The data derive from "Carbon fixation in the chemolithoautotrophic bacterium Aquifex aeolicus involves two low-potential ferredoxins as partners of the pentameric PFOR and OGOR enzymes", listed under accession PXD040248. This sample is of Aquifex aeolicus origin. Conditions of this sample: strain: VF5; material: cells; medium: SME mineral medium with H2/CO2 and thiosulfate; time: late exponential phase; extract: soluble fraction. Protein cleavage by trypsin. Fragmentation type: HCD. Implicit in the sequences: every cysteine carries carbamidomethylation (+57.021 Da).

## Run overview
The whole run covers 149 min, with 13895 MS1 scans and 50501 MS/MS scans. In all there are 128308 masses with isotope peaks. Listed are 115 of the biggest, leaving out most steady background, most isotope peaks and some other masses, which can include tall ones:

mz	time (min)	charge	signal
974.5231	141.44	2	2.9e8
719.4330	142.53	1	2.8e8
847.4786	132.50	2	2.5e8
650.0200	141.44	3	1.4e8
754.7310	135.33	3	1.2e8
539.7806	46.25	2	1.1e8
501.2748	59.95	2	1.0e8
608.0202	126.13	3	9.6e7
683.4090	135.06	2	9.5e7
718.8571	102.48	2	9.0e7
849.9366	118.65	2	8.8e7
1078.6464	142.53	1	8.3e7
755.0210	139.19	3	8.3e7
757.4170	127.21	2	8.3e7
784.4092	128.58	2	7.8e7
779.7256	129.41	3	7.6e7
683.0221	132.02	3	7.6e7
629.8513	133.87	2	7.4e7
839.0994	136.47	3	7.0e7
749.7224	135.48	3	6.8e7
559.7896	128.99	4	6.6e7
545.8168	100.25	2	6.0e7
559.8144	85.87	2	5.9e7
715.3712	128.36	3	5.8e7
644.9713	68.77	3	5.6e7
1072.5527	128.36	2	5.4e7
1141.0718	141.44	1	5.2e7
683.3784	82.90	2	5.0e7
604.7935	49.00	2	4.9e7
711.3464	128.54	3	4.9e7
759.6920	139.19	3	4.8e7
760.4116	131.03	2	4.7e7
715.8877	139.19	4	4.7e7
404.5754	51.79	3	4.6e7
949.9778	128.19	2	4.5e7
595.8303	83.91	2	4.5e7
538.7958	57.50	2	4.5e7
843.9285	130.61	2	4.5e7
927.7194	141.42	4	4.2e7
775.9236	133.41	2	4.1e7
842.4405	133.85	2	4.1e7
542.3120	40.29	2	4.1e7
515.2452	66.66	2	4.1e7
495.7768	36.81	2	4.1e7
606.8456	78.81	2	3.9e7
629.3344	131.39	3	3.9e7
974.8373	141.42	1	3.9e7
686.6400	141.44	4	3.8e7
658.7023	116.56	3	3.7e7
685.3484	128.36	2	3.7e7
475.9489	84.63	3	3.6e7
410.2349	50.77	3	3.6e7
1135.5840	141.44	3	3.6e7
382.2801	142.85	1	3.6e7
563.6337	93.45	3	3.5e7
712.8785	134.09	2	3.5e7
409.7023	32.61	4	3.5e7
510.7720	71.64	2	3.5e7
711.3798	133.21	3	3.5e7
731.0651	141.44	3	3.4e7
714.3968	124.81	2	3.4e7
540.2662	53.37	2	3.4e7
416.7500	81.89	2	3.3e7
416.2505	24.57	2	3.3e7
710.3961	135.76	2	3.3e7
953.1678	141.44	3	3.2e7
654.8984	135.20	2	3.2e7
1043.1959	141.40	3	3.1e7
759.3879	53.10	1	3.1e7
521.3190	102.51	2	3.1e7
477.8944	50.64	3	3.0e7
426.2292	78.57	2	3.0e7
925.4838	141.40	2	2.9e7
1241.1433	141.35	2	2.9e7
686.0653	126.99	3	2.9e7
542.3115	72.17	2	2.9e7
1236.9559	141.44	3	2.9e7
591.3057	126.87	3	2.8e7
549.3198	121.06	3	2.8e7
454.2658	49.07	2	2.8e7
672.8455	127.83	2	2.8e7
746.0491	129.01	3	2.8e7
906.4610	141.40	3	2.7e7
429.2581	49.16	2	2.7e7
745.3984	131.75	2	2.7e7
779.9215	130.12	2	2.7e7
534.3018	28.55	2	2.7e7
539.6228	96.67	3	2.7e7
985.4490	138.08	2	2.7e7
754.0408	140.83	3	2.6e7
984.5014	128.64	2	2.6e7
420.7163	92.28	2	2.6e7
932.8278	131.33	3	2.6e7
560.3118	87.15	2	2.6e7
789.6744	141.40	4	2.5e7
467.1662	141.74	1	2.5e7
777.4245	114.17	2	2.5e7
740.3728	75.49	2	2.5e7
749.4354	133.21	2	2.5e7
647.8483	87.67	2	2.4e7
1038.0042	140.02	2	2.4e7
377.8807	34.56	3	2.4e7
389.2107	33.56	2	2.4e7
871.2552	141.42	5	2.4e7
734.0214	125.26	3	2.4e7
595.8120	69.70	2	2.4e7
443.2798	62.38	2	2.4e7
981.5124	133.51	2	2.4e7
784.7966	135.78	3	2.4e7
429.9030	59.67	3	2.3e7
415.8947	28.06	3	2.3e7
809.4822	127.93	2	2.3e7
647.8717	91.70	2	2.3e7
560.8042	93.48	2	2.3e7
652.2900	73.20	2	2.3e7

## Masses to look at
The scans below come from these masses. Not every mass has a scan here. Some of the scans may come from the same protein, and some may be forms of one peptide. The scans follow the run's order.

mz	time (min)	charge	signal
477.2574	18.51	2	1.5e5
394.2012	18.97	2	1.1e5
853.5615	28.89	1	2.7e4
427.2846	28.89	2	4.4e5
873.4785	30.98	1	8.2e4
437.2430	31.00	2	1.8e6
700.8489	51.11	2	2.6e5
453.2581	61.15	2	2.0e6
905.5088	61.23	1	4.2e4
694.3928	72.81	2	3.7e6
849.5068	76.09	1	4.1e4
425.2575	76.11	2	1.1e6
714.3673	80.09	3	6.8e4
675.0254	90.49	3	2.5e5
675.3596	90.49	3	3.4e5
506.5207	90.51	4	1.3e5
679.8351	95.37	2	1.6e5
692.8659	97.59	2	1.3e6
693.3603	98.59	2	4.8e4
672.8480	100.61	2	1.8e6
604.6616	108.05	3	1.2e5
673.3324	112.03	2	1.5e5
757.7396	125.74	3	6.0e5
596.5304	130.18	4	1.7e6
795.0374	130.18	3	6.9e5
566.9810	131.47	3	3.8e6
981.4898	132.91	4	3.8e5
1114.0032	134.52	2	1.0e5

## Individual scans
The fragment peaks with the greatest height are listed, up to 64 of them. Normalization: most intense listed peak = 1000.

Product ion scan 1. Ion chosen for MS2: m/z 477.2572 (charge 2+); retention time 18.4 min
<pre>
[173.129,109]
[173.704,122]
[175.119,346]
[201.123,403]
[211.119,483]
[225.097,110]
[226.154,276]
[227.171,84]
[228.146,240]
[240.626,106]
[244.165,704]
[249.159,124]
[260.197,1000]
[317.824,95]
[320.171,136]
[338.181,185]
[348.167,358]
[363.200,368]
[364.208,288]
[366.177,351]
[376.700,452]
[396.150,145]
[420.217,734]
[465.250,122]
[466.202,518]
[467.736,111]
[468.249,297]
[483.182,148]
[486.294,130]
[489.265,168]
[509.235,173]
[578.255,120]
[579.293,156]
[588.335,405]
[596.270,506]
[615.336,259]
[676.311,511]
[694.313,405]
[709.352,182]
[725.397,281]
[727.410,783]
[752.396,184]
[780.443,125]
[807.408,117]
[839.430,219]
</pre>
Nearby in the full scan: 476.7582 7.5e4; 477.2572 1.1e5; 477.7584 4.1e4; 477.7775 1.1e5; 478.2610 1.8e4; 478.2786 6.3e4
Top candidate: EVHVNDIK (prob. 0.99)
Source protein: Fumarate hydratase (Fumarase) (fumB, O67654)
Peak annotations:
260.197 → y2 +IK
489.265 → y4 +ND
588.335 → y5 +V
725.397 → y6 +H
363.200 → y6++
366.177 → b3 +EVH
465.250 → b4 +V
579.293 → b5 +N
694.313 → b6 +D
807.408 → b7 +I
348.167 → b3-H2O
676.311 → b6-H2O
201.123 → a2
338.181 → a3
468.249 → parent-H2O++
466.202 → HVND internal
Likely interfering peptide: ISHEEIPK (2+), giving y2 244.165, y4 486.294, b5 596.270, y5 615.336, b6 709.352, y6 752.396, y7 839.430

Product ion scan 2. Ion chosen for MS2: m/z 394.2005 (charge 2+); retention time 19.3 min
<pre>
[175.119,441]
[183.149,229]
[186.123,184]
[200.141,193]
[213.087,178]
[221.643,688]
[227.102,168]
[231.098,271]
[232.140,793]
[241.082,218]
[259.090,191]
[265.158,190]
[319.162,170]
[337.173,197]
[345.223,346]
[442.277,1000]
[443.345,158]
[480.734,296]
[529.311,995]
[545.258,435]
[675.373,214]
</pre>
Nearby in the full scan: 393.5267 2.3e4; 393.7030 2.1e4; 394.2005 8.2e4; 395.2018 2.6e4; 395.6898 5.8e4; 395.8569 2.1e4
Top candidate: EESPIGR (prob. 0.99)
Source protein: Fumarate hydratase (Fumarase) (fumB, O67654)
Peak annotations:
175.119 → y1 +R
232.140 → y2 +G
345.223 → y3 +I
442.277 → y4 +P
221.643 → y4++
529.311 → y5 +S
265.158 → y5++
259.090 → b2 +EE
241.082 → b2-H2O
231.098 → a2

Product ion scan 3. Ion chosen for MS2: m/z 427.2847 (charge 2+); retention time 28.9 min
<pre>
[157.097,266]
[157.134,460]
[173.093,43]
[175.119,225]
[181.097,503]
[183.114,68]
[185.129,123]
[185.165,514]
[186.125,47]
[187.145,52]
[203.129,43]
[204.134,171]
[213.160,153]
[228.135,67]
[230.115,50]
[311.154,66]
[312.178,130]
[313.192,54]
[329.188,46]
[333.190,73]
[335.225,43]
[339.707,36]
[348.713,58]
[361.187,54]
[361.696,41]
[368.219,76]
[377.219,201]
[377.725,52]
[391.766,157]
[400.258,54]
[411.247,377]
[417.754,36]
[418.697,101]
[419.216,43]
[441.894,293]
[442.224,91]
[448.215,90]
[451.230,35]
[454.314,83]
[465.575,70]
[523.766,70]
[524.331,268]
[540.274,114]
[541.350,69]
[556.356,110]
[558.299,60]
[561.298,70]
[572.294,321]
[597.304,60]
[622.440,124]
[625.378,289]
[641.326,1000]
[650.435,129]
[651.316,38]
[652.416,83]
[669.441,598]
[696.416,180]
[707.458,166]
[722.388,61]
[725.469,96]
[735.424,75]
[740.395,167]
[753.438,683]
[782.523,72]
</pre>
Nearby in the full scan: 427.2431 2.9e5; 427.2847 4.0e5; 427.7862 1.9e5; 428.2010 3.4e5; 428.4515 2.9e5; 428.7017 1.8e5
Top candidate: ALLRPVGK (prob. 0.99)
Source protein: Fumarate hydratase (Fumarase) (fumB, O67654)
Peak annotations:
204.134 → y2 +GK
400.258 → y4 +PV
556.356 → y5 +R
669.441 → y6 +L
335.225 → y6++
782.523 → y7 +L
391.766 → y7++
185.129 → b2 +AL
454.314 → b4 +LR
650.435 → b6 +PV
707.458 → b7 +G
186.125 → y2-H2O
652.416 → y6-NH3
157.134 → a2
622.440 → a6

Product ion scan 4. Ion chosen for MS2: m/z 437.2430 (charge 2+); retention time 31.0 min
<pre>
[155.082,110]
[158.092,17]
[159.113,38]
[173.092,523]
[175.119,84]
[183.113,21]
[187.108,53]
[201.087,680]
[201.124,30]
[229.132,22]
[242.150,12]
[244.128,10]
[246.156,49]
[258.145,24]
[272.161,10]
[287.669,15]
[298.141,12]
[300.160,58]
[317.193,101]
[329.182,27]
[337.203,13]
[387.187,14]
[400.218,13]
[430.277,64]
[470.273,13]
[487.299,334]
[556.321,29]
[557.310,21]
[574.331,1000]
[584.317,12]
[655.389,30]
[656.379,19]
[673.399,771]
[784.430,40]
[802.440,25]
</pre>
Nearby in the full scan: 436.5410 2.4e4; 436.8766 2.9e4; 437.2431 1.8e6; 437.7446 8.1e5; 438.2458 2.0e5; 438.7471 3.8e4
Top candidate: AEVSGLAAR (prob. 0.99)
Source protein: Putative L-lysine 2,3-aminomutase aq_1632 (aq_1632, O67554)
Peak annotations:
175.119 → y1 +R
246.156 → y2 +A
317.193 → y3 +A
430.277 → y4 +L
487.299 → y5 +G
574.331 → y6 +S
287.669 → y6++
673.399 → y7 +V
337.203 → y7++
802.440 → y8 +E
201.087 → b2 +AE
387.187 → b4 +VS
158.092 → y1-NH3
229.132 → y2-NH3
470.273 → y5-NH3
556.321 → y6-H2O
655.389 → y7-H2O
656.379 → y7-NH3
784.430 → y8-H2O
173.092 → a2
272.161 → a3
159.113 → VS-CO internal
187.108 → VS internal
242.150 → GLA internal
244.128 → VSG internal
258.145 → SGL internal
329.182 → SGLA internal

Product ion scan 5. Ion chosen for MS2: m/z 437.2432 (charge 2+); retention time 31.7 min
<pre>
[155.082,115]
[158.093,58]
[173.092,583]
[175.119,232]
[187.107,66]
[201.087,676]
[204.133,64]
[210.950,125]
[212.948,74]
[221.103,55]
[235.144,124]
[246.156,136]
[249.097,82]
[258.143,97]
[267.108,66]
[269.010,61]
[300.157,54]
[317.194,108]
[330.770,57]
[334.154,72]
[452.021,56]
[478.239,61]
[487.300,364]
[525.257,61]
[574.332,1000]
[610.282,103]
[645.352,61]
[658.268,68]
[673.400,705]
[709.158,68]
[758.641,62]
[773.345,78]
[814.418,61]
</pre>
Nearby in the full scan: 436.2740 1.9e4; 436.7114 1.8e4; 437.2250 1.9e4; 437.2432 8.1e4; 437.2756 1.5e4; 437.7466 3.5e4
The same precursor as scan 4. Shared peaks include scan 4's b2, y1, y2, y3, y5, y6 and y7.
Top candidate: AEVSGLAAR (prob. 0.99)
Source protein: Putative L-lysine 2,3-aminomutase aq_1632 (aq_1632, O67554)
Peak annotations:
175.119 → y1 +R
246.156 → y2 +A
317.194 → y3 +A
487.300 → y5 +GL
574.332 → y6 +S
673.400 → y7 +V
201.087 → b2 +AE
300.157 → b3 +V
158.093 → y1-NH3
173.092 → a2
187.107 → VS internal
258.143 → SGL internal

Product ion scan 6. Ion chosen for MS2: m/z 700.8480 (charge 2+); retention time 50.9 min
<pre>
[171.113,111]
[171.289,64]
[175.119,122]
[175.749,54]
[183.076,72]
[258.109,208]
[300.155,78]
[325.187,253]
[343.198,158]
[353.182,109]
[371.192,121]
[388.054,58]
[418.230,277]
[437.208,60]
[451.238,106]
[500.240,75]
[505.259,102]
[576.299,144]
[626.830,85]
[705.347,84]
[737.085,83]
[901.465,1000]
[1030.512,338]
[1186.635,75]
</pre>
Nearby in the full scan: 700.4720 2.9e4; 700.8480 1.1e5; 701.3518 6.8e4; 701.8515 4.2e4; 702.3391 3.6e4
Top candidate: EAGIEPVEASPSSK (prob. 0.99)
Source protein: Coproporphyrinogen III oxidase (hemG, O67814)
Peak annotations:
418.230 → y4
505.259 → y5 +S
576.299 → y6 +A
705.347 → y7 +E
901.465 → y9 +PV
451.238 → y9++
1030.512 → y10 +E
258.109 → b3 +EAG
371.192 → b4 +I
500.240 → b5 +E
183.076 → b2-H2O
353.182 → b4-H2O
343.198 → a4
171.113 → GI internal
300.155 → GIE internal

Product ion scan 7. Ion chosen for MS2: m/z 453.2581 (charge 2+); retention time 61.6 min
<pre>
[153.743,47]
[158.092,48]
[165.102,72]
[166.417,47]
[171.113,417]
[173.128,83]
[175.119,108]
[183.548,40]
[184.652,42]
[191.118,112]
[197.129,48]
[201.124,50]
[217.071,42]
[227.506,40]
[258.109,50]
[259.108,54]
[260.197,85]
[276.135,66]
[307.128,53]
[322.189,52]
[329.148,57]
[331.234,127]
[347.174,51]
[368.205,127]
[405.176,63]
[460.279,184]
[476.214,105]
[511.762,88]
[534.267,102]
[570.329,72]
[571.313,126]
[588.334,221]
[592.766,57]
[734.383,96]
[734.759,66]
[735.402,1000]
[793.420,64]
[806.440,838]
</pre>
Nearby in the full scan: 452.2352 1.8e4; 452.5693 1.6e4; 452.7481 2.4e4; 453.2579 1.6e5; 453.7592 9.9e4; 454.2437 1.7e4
Top candidate: VAFQEALK (prob. 0.99)
Source protein: Fumarate hydratase (Fumarase) (fumB, O67654)
Peak annotations:
260.197 → y2 +LK
331.234 → y3 +A
460.279 → y4 +E
588.334 → y5 +Q
735.402 → y6 +F
368.205 → y6++
806.440 → y7 +A
171.113 → b2 +VA
570.329 → y5-H2O
571.313 → y5-NH3
258.109 → QE internal
276.135 → FQ internal
347.174 → AFQ internal
405.176 → FQE internal
476.214 → AFQE internal

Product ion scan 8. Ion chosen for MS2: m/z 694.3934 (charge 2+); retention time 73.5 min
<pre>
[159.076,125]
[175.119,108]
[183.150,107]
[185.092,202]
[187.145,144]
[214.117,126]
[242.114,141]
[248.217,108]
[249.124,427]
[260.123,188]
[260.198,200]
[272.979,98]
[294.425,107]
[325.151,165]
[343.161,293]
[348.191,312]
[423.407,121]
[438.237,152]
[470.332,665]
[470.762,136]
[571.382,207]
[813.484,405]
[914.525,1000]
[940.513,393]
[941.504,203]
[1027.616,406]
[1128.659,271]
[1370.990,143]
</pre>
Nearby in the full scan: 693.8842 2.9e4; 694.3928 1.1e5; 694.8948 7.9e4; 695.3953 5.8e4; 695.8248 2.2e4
Top candidate: TGTTLTNQTPILK (prob. 0.99)
Source protein: Putative L-lysine 2,3-aminomutase aq_1632 (aq_1632, O67554)
Peak annotations:
260.198 → y2 +LK
470.332 → y4 +PI
571.382 → y5 +T
813.484 → y7 +NQ
914.525 → y8 +T
1027.616 → y9 +L
1128.659 → y10 +T
159.076 → b2 +TG
260.123 → b3 +T
242.114 → b3-H2O
343.161 → b4-H2O

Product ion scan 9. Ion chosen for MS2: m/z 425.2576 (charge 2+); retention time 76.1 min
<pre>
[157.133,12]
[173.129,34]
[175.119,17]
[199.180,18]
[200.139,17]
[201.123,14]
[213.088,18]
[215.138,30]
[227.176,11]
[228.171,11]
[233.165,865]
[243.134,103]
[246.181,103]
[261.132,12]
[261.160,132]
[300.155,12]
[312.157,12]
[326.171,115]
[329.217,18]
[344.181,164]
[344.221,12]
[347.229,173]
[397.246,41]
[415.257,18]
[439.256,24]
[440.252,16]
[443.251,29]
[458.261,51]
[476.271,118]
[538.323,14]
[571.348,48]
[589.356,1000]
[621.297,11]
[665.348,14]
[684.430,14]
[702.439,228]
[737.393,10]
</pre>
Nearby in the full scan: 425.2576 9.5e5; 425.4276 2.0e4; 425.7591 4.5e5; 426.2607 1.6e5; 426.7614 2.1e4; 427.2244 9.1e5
Top candidate: FILETVK (prob. 0.99)
Source protein: Fumarate hydratase (Fumarase) (fumB, O67654)
Peak annotations:
246.181 → y2 +VK
347.229 → y3 +T
476.271 → y4 +E
589.356 → y5 +L
702.439 → y6 +I
261.160 → b2 +FI
228.171 → y2-H2O
329.217 → y3-H2O
458.261 → y4-H2O
571.348 → y5-H2O
684.430 → y6-H2O
233.165 → a2
173.129 → TV-CO internal
199.180 → IL-CO internal
201.123 → TV internal
215.138 → LE-CO internal
227.176 → IL internal
243.134 → LE internal
326.171 → LET-H2O internal
344.181 → LET internal
443.251 → LETV internal

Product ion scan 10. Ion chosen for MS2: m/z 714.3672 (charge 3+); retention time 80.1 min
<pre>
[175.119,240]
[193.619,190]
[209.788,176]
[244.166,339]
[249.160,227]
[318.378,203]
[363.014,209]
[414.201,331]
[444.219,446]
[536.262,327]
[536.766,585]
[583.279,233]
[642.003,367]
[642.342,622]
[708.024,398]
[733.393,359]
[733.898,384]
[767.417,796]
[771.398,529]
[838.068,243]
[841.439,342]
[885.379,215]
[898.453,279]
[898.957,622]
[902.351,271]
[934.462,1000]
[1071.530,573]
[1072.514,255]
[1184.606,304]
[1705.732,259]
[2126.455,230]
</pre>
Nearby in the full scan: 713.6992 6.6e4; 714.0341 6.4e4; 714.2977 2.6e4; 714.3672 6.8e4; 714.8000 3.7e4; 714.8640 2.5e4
Top candidate: NTKDNTPAIIHYEVVPGDR with an M+2 precursor (prob. 0.90)
Source protein: Fumarate hydratase (Fumarase) (fumB, O67654)
Peak annotations:
175.119 → y1 +R
444.219 → y4 +PGD
771.398 → y7 +EVV
934.462 → y8 +Y
1071.530 → y9 +H
536.262 → y9++
1184.606 → y10 +I
733.393 → y13++ +PAI
898.453 → y16++ +DNT
642.003 → y17+++ +K
708.024 → parent-NH3+++
536.766 → y9++ iso1
642.342 → y17+++ iso1
733.898 → y13++ iso1
898.957 → y16++ iso1

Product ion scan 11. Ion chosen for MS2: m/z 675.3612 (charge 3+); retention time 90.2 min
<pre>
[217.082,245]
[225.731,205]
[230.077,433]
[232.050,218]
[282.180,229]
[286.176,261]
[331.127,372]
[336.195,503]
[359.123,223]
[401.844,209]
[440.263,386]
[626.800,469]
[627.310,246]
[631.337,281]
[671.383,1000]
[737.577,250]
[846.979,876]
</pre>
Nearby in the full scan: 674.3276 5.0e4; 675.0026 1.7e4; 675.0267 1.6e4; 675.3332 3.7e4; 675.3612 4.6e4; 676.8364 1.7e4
Top candidate: DNTPAIIHYEVVPGDRVK with an M+1 precursor (prob. 0.60)
Source protein: Fumarate hydratase (Fumarase) (fumB, O67654), if the peptide is right
Peak annotations:
671.383 → y6
336.195 → y6++
846.979 → y15++
230.077 → b2 +DN
331.127 → b3 +T
627.310 → b11++
282.180 → PAI internal

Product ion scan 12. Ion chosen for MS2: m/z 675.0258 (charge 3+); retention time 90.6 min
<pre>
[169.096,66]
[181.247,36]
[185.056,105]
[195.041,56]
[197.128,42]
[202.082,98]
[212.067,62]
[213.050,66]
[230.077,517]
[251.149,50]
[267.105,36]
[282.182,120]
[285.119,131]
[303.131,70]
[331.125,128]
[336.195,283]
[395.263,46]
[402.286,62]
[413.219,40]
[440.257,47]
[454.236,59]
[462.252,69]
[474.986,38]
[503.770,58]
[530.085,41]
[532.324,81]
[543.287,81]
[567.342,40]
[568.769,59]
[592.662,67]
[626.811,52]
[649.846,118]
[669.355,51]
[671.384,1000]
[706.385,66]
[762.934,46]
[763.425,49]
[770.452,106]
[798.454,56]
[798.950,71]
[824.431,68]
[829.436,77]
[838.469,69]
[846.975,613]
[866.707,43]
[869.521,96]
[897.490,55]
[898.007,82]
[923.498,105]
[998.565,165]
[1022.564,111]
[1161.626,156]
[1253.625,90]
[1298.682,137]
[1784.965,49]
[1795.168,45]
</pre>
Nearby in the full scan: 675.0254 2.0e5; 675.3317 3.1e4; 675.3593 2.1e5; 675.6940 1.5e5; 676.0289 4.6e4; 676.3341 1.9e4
Top candidate: DNTPAIIHYEVVPGDRVK (prob. 0.99)
Source protein: Fumarate hydratase (Fumarase) (fumB, O67654)
Peak annotations:
402.286 → y3 +RVK
671.384 → y6 +PGD
336.195 → y6++
770.452 → y7 +V
869.521 → y8 +V
998.565 → y9 +E
1161.626 → y10 +Y
1298.682 → y11 +H
649.846 → y11++
706.385 → y12++ +I
762.934 → y13++ +I
798.454 → y14++ +A
846.975 → y15++ +P
230.077 → b2 +DN
331.125 → b3 +T
1253.625 → b11
838.469 → y15-NH3++
212.067 → b2-H2O
213.050 → b2-NH3
568.769 → b10-H2O++
202.082 → a2
303.131 → a3
669.355 → parent-NH3+++
169.096 → PA internal
197.128 → VP internal
251.149 → IH internal
282.182 → PAI internal
395.263 → PAII internal
532.324 → PAIIH internal
798.950 → y14++ iso1

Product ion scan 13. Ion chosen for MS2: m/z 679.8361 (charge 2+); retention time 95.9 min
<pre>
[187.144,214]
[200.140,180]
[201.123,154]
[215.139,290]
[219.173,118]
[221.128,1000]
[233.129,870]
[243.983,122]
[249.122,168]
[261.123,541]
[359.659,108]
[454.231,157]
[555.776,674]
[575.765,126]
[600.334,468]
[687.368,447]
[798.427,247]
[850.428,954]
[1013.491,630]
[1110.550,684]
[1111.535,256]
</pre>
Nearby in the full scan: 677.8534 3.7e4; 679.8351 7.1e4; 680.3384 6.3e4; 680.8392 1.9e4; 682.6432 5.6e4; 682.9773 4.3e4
Top candidate: TFPYYSPNIEK (prob. 0.99)
Source protein: Large ribosomal subunit protein bL19 (rplS, O67767)
Peak annotations:
600.334 → y5
687.368 → y6 +S
850.428 → y7 +Y
1013.491 → y8 +Y
1110.550 → y9 +P
555.776 → y9++
249.122 → b2 +TF
221.128 → a2
233.129 → PY-CO internal
261.123 → PY internal
454.231 → PNIE internal

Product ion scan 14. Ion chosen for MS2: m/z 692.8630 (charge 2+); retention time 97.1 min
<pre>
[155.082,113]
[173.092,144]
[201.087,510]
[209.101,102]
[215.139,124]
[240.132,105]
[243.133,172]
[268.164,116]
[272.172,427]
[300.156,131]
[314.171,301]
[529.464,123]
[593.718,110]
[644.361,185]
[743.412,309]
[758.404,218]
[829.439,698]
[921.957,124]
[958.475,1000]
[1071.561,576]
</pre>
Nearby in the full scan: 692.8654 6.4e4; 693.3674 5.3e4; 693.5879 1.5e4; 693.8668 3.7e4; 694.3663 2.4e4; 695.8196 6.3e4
Top candidate: EAIIEANCVLPR (prob. 0.99)
Source protein: Fumarate hydratase (Fumarase) (fumB, O67654)
Peak annotations:
272.172 → y2 +PR
644.361 → y5 +CVL
758.404 → y6 +N
829.439 → y7 +A
958.475 → y8 +E
1071.561 → y9 +I
201.087 → b2 +EA
314.171 → b3 +I
173.092 → a2
215.139 → IE-CO internal
243.133 → IE internal

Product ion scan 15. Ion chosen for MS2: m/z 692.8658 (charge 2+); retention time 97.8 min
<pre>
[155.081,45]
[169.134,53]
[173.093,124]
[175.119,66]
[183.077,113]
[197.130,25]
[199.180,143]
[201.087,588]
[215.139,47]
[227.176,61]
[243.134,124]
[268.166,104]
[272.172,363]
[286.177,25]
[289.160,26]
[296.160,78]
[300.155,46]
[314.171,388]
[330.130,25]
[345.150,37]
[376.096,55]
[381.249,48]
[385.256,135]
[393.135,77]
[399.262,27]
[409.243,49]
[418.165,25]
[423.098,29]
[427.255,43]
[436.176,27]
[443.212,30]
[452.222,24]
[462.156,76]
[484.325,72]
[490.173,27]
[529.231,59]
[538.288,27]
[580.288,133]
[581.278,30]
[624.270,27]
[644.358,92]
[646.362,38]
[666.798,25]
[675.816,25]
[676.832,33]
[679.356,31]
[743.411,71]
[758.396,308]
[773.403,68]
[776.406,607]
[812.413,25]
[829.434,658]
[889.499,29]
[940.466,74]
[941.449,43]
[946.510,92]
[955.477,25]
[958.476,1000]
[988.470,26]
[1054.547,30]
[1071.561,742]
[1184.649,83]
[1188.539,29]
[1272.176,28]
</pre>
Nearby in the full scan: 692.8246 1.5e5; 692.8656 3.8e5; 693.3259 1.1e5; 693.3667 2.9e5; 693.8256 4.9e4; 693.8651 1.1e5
Same precursor as scan 14. Shared peaks include that scan's b2, b3, y2, y5, y6, y7, y8 and y9.
Top candidate: EAIIEANCVLPR (prob. 0.99)
Source protein: Fumarate hydratase (Fumarase) (fumB, O67654)
Peak annotations:
175.119 → y1 +R
272.172 → y2 +P
385.256 → y3 +L
484.325 → y4 +V
644.358 → y5 +C
758.396 → y6 +N
829.434 → y7 +A
958.476 → y8 +E
1071.561 → y9 +I
1184.649 → y10 +I
201.087 → b2 +EA
314.171 → b3 +I
427.255 → b4 +I
812.413 → y7-NH3
940.466 → y8-H2O
941.449 → y8-NH3
183.077 → b2-H2O
296.160 → b3-H2O
409.243 → b4-H2O
538.288 → b5-H2O
173.093 → a2
286.177 → a3
399.262 → a4
199.180 → II-CO internal
215.139 → IE-CO internal
227.176 → II internal
243.134 → IE internal

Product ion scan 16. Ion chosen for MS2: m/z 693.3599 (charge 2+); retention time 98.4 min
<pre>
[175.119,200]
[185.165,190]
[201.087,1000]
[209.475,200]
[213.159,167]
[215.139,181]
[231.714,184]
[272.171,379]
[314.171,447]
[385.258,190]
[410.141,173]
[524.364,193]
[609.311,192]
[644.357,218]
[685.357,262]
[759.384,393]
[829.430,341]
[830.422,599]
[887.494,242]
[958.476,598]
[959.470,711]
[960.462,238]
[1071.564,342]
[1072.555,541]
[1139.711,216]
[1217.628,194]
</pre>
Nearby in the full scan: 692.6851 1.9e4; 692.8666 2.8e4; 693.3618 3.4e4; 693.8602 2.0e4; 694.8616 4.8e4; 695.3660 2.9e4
Compared with scan 15, this peptide measures about 0.99 Da heavier. Recurring here: scan 15's b2, b3, y1, y2, y3 and y5. Moved by the same mass: scan 15's y6 to 759.384, y7 to 830.422, y8 to 959.470, y9 to 1072.555.
Top candidate: EAIIEAN[+0.9840]CVLPR (prob. 0.99)
Source protein: Fumarate hydratase (Fumarase) (fumB, O67654)
Peak annotations:
175.119 → y1 +R
272.171 → y2 +P
385.258 → y3 +L
644.357 → y5 +CV
759.384 → y6 +N[+0.9840]
830.422 → y7 +A
959.470 → y8 +E
1072.555 → y9 +I
201.087 → b2 +EA
314.171 → b3 +I
185.165 → VL-CO internal
213.159 → VL internal

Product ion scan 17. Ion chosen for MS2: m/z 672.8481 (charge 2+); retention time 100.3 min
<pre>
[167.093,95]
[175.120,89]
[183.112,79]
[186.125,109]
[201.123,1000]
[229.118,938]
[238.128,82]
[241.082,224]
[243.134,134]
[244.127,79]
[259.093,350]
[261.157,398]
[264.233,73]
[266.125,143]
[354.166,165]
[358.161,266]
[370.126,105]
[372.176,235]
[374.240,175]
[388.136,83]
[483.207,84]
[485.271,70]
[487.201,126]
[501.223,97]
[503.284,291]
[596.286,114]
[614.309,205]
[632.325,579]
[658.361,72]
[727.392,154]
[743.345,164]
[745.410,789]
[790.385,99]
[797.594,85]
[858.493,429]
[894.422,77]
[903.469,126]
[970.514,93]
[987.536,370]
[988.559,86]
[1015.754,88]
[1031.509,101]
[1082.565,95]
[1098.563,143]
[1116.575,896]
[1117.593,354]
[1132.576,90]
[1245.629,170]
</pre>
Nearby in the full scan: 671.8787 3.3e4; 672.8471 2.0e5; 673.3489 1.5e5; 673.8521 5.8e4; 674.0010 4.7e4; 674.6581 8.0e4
Top candidate: VEEELLEEINK (prob. 0.99)
Source protein: Fumarate hydratase (Fumarase) (fumB, O67654)
Peak annotations:
261.157 → y2 +NK
374.240 → y3 +I
503.284 → y4 +E
632.325 → y5 +E
745.410 → y6 +L
858.493 → y7 +L
987.536 → y8 +E
1116.575 → y9 +E
1245.629 → y10 +E
229.118 → b2 +VE
358.161 → b3 +E
487.201 → b4 +E
244.127 → y2-NH3
485.271 → y4-H2O
614.309 → y5-H2O
727.392 → y6-H2O
970.514 → y8-NH3
1098.563 → y9-H2O
201.123 → a2
241.082 → EE-H2O internal
243.134 → EL internal
259.093 → EE internal
354.166 → EEL-H2O internal
370.126 → EEE-H2O internal
372.176 → EEL internal
388.136 → EEE internal
501.223 → EEEL internal

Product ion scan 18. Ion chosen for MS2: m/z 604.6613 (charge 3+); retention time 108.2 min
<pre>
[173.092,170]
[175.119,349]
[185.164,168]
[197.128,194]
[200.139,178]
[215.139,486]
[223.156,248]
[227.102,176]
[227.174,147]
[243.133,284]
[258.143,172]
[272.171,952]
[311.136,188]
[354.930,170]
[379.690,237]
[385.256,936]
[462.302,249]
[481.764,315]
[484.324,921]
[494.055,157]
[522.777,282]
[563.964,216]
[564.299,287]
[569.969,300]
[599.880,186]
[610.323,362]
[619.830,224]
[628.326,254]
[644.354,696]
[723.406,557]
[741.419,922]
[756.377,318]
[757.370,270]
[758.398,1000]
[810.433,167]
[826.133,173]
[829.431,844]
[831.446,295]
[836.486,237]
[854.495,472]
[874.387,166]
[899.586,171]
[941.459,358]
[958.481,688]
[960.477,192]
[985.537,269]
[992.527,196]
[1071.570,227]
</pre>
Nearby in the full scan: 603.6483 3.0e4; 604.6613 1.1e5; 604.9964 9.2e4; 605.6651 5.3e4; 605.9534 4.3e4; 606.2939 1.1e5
Against scan 15, the neutral mass is about 427.25 Da heavier. Recurring here: that scan's y2, y3, y4, y5, y6, y7, y8 and y9. Moved by the same mass: that scan's b2 to 628.326 (b6 here), b3 to 741.419 (b7 here), b4 to 854.495 (b8 here).
Top candidate: EAVKEAIIEANCVLPR (prob. 0.99)
Source protein: Fumarate hydratase (Fumarase) (fumB, O67654)
Peak annotations:
175.119 → y1 +R
272.171 → y2 +P
385.256 → y3 +L
484.324 → y4 +V
644.354 → y5 +C
758.398 → y6 +N
829.431 → y7 +A
958.481 → y8 +E
1071.570 → y9 +I
628.326 → b6
741.419 → b7 +I
854.495 → b8 +I
941.459 → y8-NH3
619.830 → y11-NH3++
610.323 → b6-H2O
723.406 → b7-H2O
836.486 → b8-H2O
810.433 → b15-H2O++
173.092 → a2
215.139 → IE-CO internal
227.174 → II internal
243.133 → IE internal
258.143 → KE internal

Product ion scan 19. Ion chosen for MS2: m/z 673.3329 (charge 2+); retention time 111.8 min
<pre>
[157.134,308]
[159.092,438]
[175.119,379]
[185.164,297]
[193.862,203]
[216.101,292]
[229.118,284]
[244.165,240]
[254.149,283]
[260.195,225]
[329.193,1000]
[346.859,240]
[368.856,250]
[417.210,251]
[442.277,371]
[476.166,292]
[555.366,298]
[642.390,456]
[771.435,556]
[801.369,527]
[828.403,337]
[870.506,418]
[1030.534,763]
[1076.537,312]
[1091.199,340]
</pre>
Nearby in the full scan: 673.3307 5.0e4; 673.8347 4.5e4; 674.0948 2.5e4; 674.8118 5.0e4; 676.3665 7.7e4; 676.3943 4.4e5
Top candidate: unknown

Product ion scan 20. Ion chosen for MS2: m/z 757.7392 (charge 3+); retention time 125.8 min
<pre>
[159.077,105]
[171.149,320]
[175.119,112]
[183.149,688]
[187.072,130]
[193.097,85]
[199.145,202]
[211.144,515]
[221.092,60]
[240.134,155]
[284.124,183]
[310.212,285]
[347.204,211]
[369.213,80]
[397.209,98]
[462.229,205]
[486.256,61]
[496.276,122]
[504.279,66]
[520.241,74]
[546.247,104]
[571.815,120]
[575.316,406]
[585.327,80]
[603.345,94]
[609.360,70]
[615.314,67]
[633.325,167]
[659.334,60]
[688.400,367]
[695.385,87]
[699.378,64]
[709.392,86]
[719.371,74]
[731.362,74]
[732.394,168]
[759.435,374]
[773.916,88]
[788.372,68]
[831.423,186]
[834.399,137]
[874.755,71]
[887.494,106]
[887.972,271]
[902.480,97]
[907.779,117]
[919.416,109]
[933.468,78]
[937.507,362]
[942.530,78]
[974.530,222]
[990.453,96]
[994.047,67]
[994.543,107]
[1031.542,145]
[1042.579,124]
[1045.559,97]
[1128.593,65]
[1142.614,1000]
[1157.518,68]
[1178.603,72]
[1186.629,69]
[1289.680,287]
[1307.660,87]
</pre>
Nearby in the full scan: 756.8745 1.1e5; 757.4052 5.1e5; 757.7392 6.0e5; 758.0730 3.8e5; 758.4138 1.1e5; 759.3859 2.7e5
Top candidate: no confident match
Some peaks fit a peptide that may have been co-isolated: AVLELAMEIPNCR (2+), giving y1 175.119, y4 546.247, y5 659.334, y6 788.372, y7 919.416, y8 990.453

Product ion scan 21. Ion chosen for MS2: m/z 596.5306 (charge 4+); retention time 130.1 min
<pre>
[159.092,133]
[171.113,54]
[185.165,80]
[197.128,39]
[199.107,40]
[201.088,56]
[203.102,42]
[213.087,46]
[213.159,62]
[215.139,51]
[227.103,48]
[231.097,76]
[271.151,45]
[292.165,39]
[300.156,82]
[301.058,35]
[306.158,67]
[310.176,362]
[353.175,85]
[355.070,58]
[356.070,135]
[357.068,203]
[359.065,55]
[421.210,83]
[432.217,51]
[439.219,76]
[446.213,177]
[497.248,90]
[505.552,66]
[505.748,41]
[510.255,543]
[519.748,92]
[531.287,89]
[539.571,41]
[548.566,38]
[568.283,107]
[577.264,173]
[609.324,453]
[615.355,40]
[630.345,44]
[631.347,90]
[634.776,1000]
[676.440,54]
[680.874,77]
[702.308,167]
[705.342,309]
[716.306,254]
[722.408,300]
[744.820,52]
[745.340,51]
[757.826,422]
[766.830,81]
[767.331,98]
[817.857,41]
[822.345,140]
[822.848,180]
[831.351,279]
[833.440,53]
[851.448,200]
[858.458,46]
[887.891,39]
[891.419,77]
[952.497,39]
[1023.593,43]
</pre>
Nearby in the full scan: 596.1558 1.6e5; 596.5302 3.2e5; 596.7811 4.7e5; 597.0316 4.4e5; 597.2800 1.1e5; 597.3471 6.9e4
Top candidate: RNPEAHWFDDYTELVAEYK (prob. 0.99)
Source protein: Putative L-lysine 2,3-aminomutase aq_1632 (aq_1632, O67554)
Peak annotations:
310.176 → y2 +YK
439.219 → y3 +E
510.255 → y4 +A
609.324 → y5 +V
722.408 → y6 +L
851.448 → y7 +E
952.497 → y8 +T
271.151 → b2 +RN
497.248 → b4 +PE
568.283 → b5 +A
705.342 → b6 +H
353.175 → b6++
891.419 → b7 +W
446.213 → b7++
519.748 → b8++ +F
577.264 → b9++ +D
634.776 → b10++ +D
716.306 → b11++ +Y
766.830 → b12++ +T
831.351 → b13++ +E
887.891 → b14++ +L
292.165 → y2-H2O
421.210 → y3-H2O
833.440 → y7-H2O
757.826 → b12-H2O++
822.345 → b13-H2O++
171.113 → VA internal
185.165 → LV-CO internal
199.107 → PE-CO internal
201.088 → EA internal
203.102 → TE-CO internal
213.087 → TE-H2O internal
213.159 → LV internal
227.103 → PE internal
231.097 → TE internal
300.156 → VAE internal
159.092 → imm. W
767.331 → b12++ iso1
822.848 → b13-H2O++ iso1

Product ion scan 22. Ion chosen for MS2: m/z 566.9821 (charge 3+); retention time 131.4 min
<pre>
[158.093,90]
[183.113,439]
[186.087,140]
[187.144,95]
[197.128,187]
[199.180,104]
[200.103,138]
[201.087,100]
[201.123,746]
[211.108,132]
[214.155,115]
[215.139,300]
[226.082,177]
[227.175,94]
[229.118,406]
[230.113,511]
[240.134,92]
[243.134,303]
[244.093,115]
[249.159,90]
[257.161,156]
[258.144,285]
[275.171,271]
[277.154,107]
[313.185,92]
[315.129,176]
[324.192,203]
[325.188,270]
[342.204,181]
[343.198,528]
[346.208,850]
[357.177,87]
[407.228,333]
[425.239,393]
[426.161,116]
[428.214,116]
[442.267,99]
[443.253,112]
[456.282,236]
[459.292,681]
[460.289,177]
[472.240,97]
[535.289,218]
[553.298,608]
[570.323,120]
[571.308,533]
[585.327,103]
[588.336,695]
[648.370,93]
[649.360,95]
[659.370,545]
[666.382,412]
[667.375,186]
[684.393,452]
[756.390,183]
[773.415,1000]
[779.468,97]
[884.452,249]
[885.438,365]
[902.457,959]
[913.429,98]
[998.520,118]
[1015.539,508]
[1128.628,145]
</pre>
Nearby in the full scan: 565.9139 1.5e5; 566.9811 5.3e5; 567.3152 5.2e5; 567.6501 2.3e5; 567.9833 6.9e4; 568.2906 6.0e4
Top candidate: EVLTQILENAEIAQK (prob. 0.99)
Source protein: Fumarate hydratase (Fumarase) (fumB, O67654)
Peak annotations:
275.171 → y2 +QK
346.208 → y3 +A
459.292 → y4 +I
588.336 → y5 +E
659.370 → y6 +A
773.415 → y7 +N
902.457 → y8 +E
1015.539 → y9 +L
1128.628 → y10 +I
229.118 → b2 +EV
342.204 → b3 +L
443.253 → b4 +T
571.308 → b5 +Q
684.393 → b6 +I
257.161 → y2-H2O
258.144 → y2-NH3
442.267 → y4-NH3
570.323 → y5-H2O
756.390 → y7-NH3
884.452 → y8-H2O
885.438 → y8-NH3
998.520 → y9-NH3
211.108 → b2-H2O
324.192 → b3-H2O
425.239 → b4-H2O
553.298 → b5-H2O
666.382 → b6-H2O
779.468 → b7-H2O
201.123 → a2
158.093 → NA-CO internal
186.087 → NA internal
187.144 → LT-CO internal
197.128 → LT-H2O internal
199.180 → IL-CO internal
200.103 → AQ internal
201.087 → AE internal
215.139 → LT internal
226.082 → EN-H2O internal
227.175 → IL internal
230.113 → TQ internal
243.134 → LE internal
244.093 → EN internal
313.185 → IAQ internal
315.129 → ENA internal
325.188 → LTQ-H2O internal
343.198 → LTQ internal
357.177 → LEN internal
428.214 → LENA internal
456.282 → LTQI internal

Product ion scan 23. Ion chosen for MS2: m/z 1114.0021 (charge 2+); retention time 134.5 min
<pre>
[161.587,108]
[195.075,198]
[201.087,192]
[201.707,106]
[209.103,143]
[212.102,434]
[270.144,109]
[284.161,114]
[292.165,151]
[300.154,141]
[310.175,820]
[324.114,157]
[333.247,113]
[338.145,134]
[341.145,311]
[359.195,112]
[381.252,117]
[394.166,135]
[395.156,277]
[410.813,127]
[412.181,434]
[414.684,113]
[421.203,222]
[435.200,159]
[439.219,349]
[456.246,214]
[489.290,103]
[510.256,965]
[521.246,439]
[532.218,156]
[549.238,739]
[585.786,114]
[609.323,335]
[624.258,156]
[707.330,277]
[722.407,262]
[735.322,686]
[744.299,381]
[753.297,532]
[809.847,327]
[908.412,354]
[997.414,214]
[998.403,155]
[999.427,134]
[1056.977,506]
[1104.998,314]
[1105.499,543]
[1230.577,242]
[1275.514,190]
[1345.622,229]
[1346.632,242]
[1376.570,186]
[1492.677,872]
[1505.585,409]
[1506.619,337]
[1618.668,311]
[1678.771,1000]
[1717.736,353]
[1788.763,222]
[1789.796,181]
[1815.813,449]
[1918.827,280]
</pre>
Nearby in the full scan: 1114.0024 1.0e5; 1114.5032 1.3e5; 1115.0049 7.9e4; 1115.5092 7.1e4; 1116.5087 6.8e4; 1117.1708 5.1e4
Against scan 21, the neutral mass is about 156.10 Da lighter. The peaks in common include scan 21's y2, y3, y4, y5 and y6. Moved by the same mass, divided by the ion's charge: that scan's b4 to 341.145 (b3 here), b5 to 412.181 (b4 here), b6 to 549.238 (b5 here), b7 to 735.322 (b6 here), b13++ to 753.297 (b12++ here).
Top candidate: NPEAHWFDDYTELVAEYK (prob. 0.99)
Source protein: Putative L-lysine 2,3-aminomutase aq_1632 (aq_1632, O67554)
Peak annotations:
310.175 → y2 +YK
439.219 → y3 +E
510.256 → y4 +A
609.323 → y5 +V
722.407 → y6 +L
1230.577 → y10
1345.622 → y11 +D
1492.677 → y12 +F
1678.771 → y13 +W
1815.813 → y14 +H
908.412 → y14++
1056.977 → y17++ +PEA
212.102 → b2 +NP
341.145 → b3 +E
412.181 → b4 +A
549.238 → b5 +H
735.322 → b6 +W
997.414 → b8 +FD
1275.514 → b10 +DY
1376.570 → b11 +T
1505.585 → b12 +E
753.297 → b12++
1618.668 → b13 +L
809.847 → b13++
1717.736 → b14 +V
1788.763 → b15 +A
292.165 → y2-H2O
421.203 → y3-H2O
195.075 → b2-NH3
324.114 → b3-NH3
394.166 → b4-H2O
395.156 → b4-NH3
532.218 → b5-NH3
744.299 → b12-H2O++
521.246 → a5
1104.998 → parent-H2O++
1105.499 → parent-NH3++
201.087 → EA internal
209.103 → AH internal
300.154 → VAE internal
338.145 → EAH internal
435.200 → PEAH internal
1346.632 → y11 iso1

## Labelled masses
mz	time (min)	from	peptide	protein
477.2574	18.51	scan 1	EVHVNDIK	fumB
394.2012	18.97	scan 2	EESPIGR	fumB
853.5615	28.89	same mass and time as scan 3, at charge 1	ALLRPVGK	fumB
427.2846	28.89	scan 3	ALLRPVGK	fumB
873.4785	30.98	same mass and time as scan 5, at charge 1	AEVSGLAAR	aq_1632
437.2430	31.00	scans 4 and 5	AEVSGLAAR	aq_1632
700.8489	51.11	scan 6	EAGIEPVEASPSSK	hemG
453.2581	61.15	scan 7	VAFQEALK	fumB
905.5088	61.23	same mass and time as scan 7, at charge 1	VAFQEALK	fumB
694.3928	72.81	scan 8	TGTTLTNQTPILK	aq_1632
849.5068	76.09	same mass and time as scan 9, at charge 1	FILETVK	fumB
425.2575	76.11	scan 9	FILETVK	fumB
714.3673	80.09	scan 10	NTKDNTPAIIHYEVVPGDR with an M+2 precursor	fumB
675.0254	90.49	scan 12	DNTPAIIHYEVVPGDRVK	fumB
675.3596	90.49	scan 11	DNTPAIIHYEVVPGDRVK with an M+1 precursor (uncertain)	fumB, if the peptide is right
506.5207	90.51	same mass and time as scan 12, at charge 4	DNTPAIIHYEVVPGDRVK	fumB
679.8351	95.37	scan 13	TFPYYSPNIEK	rplS
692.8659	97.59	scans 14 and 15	EAIIEANCVLPR	fumB
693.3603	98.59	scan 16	EAIIEAN[+0.9840]CVLPR	fumB
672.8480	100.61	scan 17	VEEELLEEINK	fumB
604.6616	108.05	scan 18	EAVKEAIIEANCVLPR	fumB
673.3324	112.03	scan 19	no label	-
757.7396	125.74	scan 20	no label	-
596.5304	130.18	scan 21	RNPEAHWFDDYTELVAEYK	aq_1632
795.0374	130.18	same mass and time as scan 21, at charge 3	RNPEAHWFDDYTELVAEYK	aq_1632
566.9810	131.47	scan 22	EVLTQILENAEIAQK	fumB
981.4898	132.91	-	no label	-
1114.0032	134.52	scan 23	NPEAHWFDDYTELVAEYK	aq_1632

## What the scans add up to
- Scans 1, 2, 3, 7, 9, 10, 12, 14, 15, 16, 17, 18 and 22: 11 peptides of Fumarate hydratase (Fumarase) (fumB, O67654). These scans cover residues 3-26, 30-37, 39-60, 120-140, 171-177, 207-214 and 224-234 of its 281 residues. Scan 11 may belong here too.
- Scans 4, 5, 8, 21 and 23: 4 peptides of Putative L-lysine 2,3-aminomutase aq_1632 (aq_1632, O67554). These scans cover residues 232-244, 298-306 and 349-367 of its 374 residues.